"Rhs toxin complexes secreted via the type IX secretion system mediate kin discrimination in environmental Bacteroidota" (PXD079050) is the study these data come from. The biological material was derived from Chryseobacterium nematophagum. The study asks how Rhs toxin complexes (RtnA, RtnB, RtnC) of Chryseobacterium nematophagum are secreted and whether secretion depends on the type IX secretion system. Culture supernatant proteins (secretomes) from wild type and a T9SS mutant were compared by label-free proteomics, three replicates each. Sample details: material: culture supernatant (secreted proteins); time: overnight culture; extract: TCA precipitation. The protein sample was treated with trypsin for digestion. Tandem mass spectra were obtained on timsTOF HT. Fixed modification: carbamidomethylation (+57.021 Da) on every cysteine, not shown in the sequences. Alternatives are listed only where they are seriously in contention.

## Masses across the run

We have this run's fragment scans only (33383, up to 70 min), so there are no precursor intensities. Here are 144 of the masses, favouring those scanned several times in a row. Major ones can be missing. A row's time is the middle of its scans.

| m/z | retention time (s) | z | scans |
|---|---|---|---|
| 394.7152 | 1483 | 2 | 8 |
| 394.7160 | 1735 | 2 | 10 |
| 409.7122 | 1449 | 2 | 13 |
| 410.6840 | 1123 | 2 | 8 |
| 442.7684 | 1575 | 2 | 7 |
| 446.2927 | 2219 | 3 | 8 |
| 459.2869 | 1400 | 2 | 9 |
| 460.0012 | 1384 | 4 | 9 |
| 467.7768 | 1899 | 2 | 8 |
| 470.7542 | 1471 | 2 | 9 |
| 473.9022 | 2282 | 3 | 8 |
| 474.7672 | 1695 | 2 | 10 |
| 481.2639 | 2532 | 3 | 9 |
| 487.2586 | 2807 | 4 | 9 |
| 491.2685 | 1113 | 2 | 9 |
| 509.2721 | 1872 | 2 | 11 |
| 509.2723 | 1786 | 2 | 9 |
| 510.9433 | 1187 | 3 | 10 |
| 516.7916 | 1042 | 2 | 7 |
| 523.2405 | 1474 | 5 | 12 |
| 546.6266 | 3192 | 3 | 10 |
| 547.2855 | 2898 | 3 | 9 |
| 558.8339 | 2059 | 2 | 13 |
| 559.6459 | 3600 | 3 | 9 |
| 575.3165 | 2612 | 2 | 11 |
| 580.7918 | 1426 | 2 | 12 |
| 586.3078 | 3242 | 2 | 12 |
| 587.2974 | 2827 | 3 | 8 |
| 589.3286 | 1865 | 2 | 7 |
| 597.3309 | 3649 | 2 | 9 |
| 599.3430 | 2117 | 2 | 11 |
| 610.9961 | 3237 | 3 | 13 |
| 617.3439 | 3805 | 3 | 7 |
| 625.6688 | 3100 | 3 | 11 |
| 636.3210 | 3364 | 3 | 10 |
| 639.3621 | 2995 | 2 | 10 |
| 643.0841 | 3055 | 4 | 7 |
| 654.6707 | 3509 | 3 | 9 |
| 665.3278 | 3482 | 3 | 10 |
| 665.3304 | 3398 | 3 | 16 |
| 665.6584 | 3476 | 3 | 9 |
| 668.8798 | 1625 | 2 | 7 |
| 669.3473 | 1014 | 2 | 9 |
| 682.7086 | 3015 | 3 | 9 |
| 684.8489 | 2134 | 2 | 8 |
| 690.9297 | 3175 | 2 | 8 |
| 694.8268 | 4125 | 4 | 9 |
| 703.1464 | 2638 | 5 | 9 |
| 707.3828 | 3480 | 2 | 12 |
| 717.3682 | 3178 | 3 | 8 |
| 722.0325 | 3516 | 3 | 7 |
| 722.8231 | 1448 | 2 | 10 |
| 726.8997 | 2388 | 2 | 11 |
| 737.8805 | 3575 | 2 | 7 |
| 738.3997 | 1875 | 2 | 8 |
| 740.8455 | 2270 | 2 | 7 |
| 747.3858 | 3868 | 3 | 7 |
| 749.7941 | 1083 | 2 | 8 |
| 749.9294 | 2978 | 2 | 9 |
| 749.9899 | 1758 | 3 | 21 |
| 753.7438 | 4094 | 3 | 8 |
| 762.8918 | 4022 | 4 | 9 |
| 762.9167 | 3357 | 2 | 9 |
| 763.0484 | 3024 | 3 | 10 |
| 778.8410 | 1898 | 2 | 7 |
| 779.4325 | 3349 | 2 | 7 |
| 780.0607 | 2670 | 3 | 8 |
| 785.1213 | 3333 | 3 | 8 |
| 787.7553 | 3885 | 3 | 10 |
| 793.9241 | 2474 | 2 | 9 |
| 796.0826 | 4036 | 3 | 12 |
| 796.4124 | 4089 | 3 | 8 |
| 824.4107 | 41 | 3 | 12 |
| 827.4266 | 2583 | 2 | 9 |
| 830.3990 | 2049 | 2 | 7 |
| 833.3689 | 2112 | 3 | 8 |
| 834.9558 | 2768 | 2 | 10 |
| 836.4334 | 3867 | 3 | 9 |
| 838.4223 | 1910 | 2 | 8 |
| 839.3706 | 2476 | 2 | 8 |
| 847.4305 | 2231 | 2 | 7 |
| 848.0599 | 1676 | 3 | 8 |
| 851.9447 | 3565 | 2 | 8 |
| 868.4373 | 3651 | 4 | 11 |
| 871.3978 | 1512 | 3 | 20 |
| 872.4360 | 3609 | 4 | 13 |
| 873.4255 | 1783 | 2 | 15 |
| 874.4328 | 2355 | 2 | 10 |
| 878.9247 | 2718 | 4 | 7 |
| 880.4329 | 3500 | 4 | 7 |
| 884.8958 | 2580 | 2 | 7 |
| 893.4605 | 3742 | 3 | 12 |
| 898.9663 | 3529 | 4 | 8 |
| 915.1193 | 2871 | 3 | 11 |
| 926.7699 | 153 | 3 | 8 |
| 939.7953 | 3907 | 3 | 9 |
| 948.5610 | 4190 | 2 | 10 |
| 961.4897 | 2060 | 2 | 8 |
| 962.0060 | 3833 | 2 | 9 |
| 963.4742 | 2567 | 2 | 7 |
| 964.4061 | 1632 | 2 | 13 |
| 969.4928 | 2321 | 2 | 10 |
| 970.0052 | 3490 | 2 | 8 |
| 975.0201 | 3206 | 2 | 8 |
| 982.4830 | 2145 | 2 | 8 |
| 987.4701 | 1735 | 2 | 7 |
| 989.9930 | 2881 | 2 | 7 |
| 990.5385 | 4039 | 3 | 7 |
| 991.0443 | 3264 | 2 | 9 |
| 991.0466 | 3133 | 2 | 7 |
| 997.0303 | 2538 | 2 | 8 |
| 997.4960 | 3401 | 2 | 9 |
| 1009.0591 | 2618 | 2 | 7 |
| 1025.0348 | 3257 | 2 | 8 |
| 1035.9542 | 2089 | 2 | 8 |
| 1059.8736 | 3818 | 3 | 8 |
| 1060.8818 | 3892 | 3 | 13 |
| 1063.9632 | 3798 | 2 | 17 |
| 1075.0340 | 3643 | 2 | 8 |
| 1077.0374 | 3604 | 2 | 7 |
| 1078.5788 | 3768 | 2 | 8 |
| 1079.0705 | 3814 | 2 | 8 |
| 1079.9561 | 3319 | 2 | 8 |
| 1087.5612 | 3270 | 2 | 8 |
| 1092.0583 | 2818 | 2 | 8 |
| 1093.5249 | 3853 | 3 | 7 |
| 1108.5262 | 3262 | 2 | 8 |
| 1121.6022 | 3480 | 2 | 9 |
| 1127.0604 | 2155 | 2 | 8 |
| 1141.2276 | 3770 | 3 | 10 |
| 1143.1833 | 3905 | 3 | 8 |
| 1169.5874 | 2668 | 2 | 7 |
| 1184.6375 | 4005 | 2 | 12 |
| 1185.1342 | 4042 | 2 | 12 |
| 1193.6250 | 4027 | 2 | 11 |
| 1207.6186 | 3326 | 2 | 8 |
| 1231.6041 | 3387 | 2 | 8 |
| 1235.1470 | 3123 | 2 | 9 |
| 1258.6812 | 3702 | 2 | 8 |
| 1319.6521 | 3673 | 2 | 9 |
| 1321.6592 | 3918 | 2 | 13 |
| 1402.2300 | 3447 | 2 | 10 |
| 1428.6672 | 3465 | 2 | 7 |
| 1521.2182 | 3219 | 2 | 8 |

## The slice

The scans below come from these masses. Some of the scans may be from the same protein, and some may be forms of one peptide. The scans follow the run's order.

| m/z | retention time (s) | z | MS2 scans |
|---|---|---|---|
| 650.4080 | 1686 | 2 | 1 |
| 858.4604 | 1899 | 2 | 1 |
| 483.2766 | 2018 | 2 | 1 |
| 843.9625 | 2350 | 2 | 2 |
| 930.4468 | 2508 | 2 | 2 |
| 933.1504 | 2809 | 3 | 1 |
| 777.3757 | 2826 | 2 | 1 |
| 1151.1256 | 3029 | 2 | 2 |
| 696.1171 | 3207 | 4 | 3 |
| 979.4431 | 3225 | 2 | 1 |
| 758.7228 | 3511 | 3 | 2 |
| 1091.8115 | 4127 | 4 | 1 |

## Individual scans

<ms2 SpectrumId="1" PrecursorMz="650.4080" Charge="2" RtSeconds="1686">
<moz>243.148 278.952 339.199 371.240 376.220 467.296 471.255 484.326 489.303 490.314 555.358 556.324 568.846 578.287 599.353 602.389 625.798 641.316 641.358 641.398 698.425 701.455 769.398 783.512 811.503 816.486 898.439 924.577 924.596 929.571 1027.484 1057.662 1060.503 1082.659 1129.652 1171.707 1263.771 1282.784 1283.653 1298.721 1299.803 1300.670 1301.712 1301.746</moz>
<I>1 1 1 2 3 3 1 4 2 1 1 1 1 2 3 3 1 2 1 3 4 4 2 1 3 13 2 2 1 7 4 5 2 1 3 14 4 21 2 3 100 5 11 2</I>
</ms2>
Assignments: 376.220: y4 | 489.303: y5 | 602.389: y6 | 701.455: y7 | 816.486: y8 | 929.571: y9 | 1057.662: y10 | 1171.707: y11 | 243.148: b2 | 371.240: b3 | 484.326: b4 | 599.353: b5 | 698.425: b6 | 811.503: b7 | 924.596: b8 | 1082.659: b10 | 467.296: b4-NH3 | 568.846: b11-NH3^2 | 783.512: a7 | 641.398: prec-H2O^2 | 1299.803: prec | 471.255: int NKID
Ranking:
  KNKIDVILGTAK, secure
Source protein: Dihydrolipoyl dehydrogenase (lpdA, A0A3M7LA73)

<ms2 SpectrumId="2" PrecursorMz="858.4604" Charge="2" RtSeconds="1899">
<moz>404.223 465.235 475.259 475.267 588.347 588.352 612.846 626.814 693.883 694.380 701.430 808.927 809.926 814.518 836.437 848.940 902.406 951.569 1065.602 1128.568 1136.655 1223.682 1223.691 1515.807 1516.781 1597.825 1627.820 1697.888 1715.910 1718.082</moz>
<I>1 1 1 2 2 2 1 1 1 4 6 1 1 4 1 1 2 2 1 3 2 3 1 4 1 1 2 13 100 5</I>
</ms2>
Assignments: 404.223: y4 | 475.259: y5 | 588.347: y6 | 701.430: y7 | 814.518: y8 | 951.569: y9 | 1065.602: y10 | 1136.655: y11 | 1223.682: y12 | 693.883: y13^2 | 1515.807: y14 | 808.927: y15^2 | 902.406: b8 | 1128.568: b10 | 1715.910: prec
Ranking:
  VTEYSANHIIIATGAR, secure
Source protein: Dihydrolipoyl dehydrogenase (lpdA, A0A3M7LA73)

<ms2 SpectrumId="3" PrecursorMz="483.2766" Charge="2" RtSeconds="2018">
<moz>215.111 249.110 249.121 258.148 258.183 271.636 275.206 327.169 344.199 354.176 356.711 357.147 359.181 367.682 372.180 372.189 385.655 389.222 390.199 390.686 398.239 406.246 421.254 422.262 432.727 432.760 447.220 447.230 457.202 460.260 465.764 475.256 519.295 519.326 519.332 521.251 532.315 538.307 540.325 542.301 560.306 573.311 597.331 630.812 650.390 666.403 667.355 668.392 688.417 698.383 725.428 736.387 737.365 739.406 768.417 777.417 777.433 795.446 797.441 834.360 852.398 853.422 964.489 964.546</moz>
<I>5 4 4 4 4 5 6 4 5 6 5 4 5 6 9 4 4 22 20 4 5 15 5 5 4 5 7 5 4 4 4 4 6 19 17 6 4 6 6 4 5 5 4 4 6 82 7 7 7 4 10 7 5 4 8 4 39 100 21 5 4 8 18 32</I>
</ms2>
Assignments: 275.206: y2 | 406.246: y3 | 519.332: y4 | 666.403: y5 | 795.446: y6 | 447.220: b4 | 560.306: b5 | 258.183: y2-NH3 | 389.222: y3-NH3 | 777.433: y6-H2O | 542.301: b5-H2O | 532.315: a5 | 372.189: int IEF-H2O | 390.199: int IEF
Ranking:
  GIEFLMKK, secure
Source protein: Dihydrolipoyl dehydrogenase (lpdA, A0A3M7LA73)

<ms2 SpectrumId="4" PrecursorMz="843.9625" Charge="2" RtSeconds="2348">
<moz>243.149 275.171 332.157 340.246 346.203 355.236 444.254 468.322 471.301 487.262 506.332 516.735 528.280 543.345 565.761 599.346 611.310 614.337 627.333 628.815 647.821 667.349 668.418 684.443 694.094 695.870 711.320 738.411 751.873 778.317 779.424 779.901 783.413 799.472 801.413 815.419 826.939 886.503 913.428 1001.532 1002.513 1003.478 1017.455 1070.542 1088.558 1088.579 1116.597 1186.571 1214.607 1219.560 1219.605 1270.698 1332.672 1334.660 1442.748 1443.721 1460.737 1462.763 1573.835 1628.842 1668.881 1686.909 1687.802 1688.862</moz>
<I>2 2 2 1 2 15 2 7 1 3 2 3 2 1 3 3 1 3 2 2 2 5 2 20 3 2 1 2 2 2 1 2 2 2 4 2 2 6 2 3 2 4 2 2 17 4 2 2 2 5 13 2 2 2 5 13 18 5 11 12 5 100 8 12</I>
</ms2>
Assignments: 275.171: y2 | 346.203: y3 | 684.443: y6 | 799.472: y7 | 886.503: y8 | 1001.532: y9 | 1088.558: y10 | 1219.605: y11 | 1332.672: y12 | 1460.737: y13 | 1573.835: y14 | 355.236: b3 | 468.322: b4 | 801.413: b7 | 1003.478: b9 | 1070.542: y10-H2O | 1442.748: y13-H2O | 1443.721: y13-NH3 | 783.413: b7-H2O | 1686.909: prec
Ranking:
  LIQLMSDSDPLKAQK, secure
Source protein: VOC family protein (D1632_12800, A0A3M7L7A8)

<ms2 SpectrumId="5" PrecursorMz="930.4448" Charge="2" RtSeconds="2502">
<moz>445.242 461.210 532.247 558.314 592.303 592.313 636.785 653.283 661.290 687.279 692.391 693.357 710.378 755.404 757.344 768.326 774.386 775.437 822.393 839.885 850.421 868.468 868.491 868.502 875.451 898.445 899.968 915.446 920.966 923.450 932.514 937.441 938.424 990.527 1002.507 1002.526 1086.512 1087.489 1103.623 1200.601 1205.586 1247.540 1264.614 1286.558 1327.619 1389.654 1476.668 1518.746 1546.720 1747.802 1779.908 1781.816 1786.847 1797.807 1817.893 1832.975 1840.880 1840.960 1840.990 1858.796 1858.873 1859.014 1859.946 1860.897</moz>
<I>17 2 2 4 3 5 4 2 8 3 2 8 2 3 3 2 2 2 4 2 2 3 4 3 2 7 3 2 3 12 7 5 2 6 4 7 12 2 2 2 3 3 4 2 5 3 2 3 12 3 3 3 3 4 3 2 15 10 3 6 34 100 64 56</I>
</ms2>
Assignments: 445.242: y4 | 592.313: y5 | 693.357: y6 | 822.393: y7 | 923.450: y8 | 1086.512: y9 | 1546.720: y13 | 532.247: b5 | 661.290: b6 | 937.441: b8 | 710.378: b7-CH4SO | 898.445: prec-CH4SO^2
Ranking:
  ALEAM(ox)ELYTETFPNSK, secure
Source protein: VOC family protein (D1632_12800, A0A3M7L7A8)

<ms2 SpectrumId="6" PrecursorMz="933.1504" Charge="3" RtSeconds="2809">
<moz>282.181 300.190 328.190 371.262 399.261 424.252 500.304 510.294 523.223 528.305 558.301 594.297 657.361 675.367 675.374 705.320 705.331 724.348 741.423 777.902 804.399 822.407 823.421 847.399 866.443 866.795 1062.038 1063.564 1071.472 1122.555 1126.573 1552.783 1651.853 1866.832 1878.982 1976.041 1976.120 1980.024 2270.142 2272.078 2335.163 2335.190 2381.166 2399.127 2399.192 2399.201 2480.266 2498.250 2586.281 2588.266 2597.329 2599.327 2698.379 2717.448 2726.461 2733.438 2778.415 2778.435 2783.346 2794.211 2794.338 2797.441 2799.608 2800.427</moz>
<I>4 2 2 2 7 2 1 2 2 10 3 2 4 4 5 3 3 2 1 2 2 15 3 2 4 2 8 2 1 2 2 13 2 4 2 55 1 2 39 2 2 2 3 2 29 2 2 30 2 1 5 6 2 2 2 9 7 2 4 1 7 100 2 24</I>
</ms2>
Assignments: 741.423: y6 | 1552.783: y13 | 1651.853: y14 | 1878.982: y16 | 1976.041: y17 | 1062.038: y18^2 | 2270.142: y19 | 2399.192: y20 | 2498.250: y21 | 2597.329: y22 | 866.443: y22^3 | 2698.379: y23 | 300.190: b3 | 399.261: b4 | 528.305: b5 | 675.374: b6 | 822.407: b7 | 1126.573: y19-H2O^2 | 2335.190: y20-CH4SO | 2381.166: y20-H2O | 2480.266: y21-H2O | 282.181: b3-H2O | 510.294: b5-H2O | 657.361: b6-H2O | 804.399: b7-H2O | 2797.441: prec | 328.190: int VVE | 523.223: int VEFM(ox)
Ranking:
  VTVVEFM(ox)PNIVPVEDEEISKHLEK, probable
Source protein: Dihydrolipoyl dehydrogenase (lpdA, A0A3M7LA73)

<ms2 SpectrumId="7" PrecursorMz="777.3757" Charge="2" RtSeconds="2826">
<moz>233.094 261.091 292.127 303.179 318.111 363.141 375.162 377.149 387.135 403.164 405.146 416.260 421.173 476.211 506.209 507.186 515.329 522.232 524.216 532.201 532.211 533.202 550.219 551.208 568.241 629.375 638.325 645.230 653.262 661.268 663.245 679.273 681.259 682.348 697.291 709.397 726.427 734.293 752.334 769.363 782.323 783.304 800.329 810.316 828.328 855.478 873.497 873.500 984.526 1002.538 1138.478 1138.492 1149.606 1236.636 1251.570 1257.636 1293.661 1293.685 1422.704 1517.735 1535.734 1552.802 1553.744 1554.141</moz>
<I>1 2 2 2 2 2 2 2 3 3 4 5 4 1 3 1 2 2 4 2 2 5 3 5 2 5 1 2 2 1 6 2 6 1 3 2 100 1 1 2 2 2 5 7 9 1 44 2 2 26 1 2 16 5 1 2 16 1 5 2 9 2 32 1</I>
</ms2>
Assignments: 303.179: y2 | 416.260: y3 | 515.329: y4 | 629.375: y5 | 726.427: y6 | 873.497: y7 | 1002.538: y8 | 1149.606: y9 | 1236.636: y10 | 1293.661: y11 | 1422.704: y12 | 261.091: b2 | 318.111: b3 | 405.146: b4 | 681.259: b6 | 828.328: b7 | 1138.492: b10 | 1251.570: b11 | 709.397: y6-NH3 | 984.526: y8-H2O | 638.325: y11-H2O^2 | 387.135: b4-H2O | 663.245: b6-H2O | 810.316: b7-H2O | 233.094: a2 | 377.149: a4 | 653.262: a6 | 800.329: a7 | 1553.744: prec | 421.173: int EGSF
Ranking:
  MEGSFEFPNVIQR, secure
Source protein: Dihydrolipoyl dehydrogenase (lpdA, A0A3M7LA73)

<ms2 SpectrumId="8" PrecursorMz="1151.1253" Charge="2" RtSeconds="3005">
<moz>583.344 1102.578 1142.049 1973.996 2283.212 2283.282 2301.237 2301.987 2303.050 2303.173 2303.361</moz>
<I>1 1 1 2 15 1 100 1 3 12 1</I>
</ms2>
Assignments: 583.344: b5 | 1102.578: b9 | 2301.237: prec
Ranking:
  QLIEVFKEDPNQEISLASLK, uncertain
Source protein: 3-deoxy-manno-octulosonate cytidylyltransferase (kdsB, A0A3M7LA02), if the peptide is right

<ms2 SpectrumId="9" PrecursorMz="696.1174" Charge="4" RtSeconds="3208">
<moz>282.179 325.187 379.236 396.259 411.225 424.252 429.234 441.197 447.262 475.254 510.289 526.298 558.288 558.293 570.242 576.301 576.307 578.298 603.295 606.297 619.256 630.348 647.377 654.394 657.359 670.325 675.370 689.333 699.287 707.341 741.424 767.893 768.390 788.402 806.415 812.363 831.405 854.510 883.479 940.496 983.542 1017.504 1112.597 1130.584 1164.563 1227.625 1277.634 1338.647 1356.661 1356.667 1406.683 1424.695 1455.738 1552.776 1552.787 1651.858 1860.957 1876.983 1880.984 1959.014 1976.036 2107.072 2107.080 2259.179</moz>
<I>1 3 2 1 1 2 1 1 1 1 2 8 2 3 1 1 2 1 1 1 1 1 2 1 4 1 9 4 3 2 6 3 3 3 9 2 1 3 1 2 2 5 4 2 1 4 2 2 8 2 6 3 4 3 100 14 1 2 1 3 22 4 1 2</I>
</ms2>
Against scan 6, the neutral mass is about 15.99 Da lighter. Recurring here: scan 6's b6, y6, y13, y14 and y17. Moved by the same mass: scan 6's b7 to 806.415.
Assignments: 526.298: y4 | 654.394: y5 | 741.424: y6 | 854.510: y7 | 983.542: y8 | 1112.597: y9 | 1227.625: y10 | 1356.667: y11 | 1455.738: y12 | 1552.787: y13 | 1651.858: y14 | 1976.036: y17 | 2107.072: y18 | 675.370: b6 | 806.415: b7 | 1017.504: b9 | 1130.584: b10 | 1338.647: y11-H2O | 670.325: y11-NH3^2 | 767.893: y13-H2O^2 | 768.390: y13-NH3^2 | 1860.957: y16-H2O | 1959.014: y17-NH3 | 282.179: b3-H2O | 510.289: b5-H2O | 657.359: b6-H2O | 788.402: b7-H2O | 647.377: a6 | 325.187: int PNI | 429.234: int TVVE | 441.197: int PVED | 475.254: int VVEF | 570.242: int PVEDE | 699.287: int PVEDEE
Ranking:
  VTVVEFMPNIVPVEDEEISKHLEK, secure
Source protein: Dihydrolipoyl dehydrogenase (lpdA, A0A3M7LA73)

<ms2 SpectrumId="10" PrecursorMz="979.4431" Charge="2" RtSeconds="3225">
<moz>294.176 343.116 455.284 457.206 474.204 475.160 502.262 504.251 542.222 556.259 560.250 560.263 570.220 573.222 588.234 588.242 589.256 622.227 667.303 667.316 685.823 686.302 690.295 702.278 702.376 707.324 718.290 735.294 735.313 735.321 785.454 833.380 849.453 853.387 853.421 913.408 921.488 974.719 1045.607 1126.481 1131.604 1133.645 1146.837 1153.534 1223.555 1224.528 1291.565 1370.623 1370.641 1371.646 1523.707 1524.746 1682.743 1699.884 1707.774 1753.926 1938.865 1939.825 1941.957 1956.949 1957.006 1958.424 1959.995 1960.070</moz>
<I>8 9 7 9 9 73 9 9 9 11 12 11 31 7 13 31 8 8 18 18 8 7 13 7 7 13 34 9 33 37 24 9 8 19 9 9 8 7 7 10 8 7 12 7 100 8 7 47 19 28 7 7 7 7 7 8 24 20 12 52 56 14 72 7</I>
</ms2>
Assignments: 504.251: y5 | 667.303: y6 | 853.387: y7 | 1223.555: y10 | 1370.623: y11 | 685.823: y11^2 | 475.160: b4 | 588.242: b5 | 735.313: b6 | 1291.565: b10 | 718.290: b6-NH3 | 560.250: a5 | 707.324: a6 | 457.206: int NNDI
Ranking:
  MNNDIFPCLWYDGNAK, probable
Source protein: VOC family protein (D1632_12800, A0A3M7L7A8)

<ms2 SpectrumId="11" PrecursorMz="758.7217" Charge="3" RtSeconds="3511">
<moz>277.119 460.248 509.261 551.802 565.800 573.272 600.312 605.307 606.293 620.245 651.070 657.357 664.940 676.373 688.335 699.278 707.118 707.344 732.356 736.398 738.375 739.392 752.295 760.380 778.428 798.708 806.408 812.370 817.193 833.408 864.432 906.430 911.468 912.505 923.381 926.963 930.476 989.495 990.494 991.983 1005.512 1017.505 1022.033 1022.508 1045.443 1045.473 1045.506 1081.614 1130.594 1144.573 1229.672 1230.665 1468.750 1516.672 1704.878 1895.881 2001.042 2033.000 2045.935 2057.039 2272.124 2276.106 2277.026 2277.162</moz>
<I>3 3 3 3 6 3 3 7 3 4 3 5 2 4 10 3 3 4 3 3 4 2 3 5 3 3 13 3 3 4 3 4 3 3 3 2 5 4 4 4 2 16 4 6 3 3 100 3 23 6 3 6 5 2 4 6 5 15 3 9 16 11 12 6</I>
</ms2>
Compared with scan 9, this peptide measures about 507.30 Da lighter. Recurring here: that scan's b7, b9 and b10. Shifted by that mass: scan 9's y9 to 605.307 (y5 here), y13 to 1045.506 (y9 here), y14 to 1144.573 (y10 here), y17 to 1468.750 (y13 here).
Assignments: 605.307: y5 | 1045.506: y9 | 1144.573: y10 | 1468.750: y13 | 806.408: b7 | 1017.505: b9 | 1130.594: b10 | 1229.672: b11 | 2057.039: y18-NH3 | 657.357: b6-H2O | 277.119: int EF | 699.278: int PVEDEE
Ranking:
  VTVVEFMPNIVPVEDEEISK, probable
Source protein: Dihydrolipoyl dehydrogenase (lpdA, A0A3M7LA73)

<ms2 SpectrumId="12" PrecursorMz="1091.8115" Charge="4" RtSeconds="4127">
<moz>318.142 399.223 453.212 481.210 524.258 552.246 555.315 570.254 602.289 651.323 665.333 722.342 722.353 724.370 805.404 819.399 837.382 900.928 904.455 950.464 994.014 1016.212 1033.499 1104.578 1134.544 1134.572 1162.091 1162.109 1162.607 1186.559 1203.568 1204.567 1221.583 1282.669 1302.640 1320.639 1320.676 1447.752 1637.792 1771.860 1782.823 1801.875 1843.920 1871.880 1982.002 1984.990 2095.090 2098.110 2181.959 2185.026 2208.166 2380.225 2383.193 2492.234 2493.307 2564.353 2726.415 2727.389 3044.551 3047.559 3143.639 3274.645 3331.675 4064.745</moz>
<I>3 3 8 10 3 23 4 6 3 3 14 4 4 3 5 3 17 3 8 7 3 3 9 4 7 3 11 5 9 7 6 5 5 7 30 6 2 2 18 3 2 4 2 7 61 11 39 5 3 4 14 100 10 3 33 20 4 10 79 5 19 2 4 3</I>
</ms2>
Assignments: 1982.002: y19 | 2095.090: y20 | 2208.166: y21 | 1104.578: y21^2 | 1162.109: y22^2 | 2380.225: y23 | 2493.307: y24 | 2564.353: y25 | 1282.669: y25^2 | 2727.389: y26 | 3044.551: y29 | 3143.639: y30 | 3331.675: y32 | 555.315: b5 | 904.455: b7 | 1033.499: b8 | 1134.544: b9 | 1221.583: b10 | 1320.639: b11 | 1637.792: b14 | 1871.880: b16 | 1984.990: b17 | 2383.193: b21 | 724.370: b6-NH3 | 1203.568: b10-H2O | 1204.567: b10-NH3 | 1302.640: b11-H2O | 1782.823: b15-H2O | 399.223: int IGDI | 481.210: int PGYY | 552.246: int PGYYA | 665.333: int PGYYAI | 1162.607: y22^2 isotope
Ranking:
  VLVNEWYETSVPGYYAIGDIIPTQALAHVASAEGITCVEK, probable
Source protein: Dihydrolipoyl dehydrogenase (lpdA, A0A3M7LA73)

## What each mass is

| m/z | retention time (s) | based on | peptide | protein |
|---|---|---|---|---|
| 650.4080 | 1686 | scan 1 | KNKIDVILGTAK | lpdA |
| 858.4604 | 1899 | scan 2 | VTEYSANHIIIATGAR | lpdA |
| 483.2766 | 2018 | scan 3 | GIEFLMKK | lpdA |
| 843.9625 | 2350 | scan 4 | LIQLMSDSDPLKAQK | VOC family protein (A0A3M7L7A8) |
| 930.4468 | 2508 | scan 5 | ALEAM(ox)ELYTETFPNSK | VOC family protein (A0A3M7L7A8) |
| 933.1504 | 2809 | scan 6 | VTVVEFM(ox)PNIVPVEDEEISKHLEK | lpdA |
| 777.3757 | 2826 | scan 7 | MEGSFEFPNVIQR | lpdA |
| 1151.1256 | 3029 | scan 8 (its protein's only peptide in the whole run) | QLIEVFKEDPNQEISLASLK (uncertain) | kdsB, if the peptide is right (rests on one peptide) |
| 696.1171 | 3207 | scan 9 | VTVVEFMPNIVPVEDEEISKHLEK | lpdA |
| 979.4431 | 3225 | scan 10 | MNNDIFPCLWYDGNAK | VOC family protein (A0A3M7L7A8) |
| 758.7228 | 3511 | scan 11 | VTVVEFMPNIVPVEDEEISK | lpdA |
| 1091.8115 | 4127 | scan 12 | VLVNEWYETSVPGYYAIGDIIPTQALAHVASAEGITCVEK | lpdA |

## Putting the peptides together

- Scans 1, 2, 3, 6, 7, 9, 11 and 12: 7 peptides of Dihydrolipoyl dehydrogenase (lpdA, A0A3M7LA73). These scans cover residues 72-84, 95-113, 129-144, 197-220 and 290-329 of its 462 residues.
- Scans 4, 5 and 10: 3 peptides of VOC family protein (D1632_12800, A0A3M7L7A8). These scans cover residues 1-16, 138-153 and 252-266 of its 288 residues.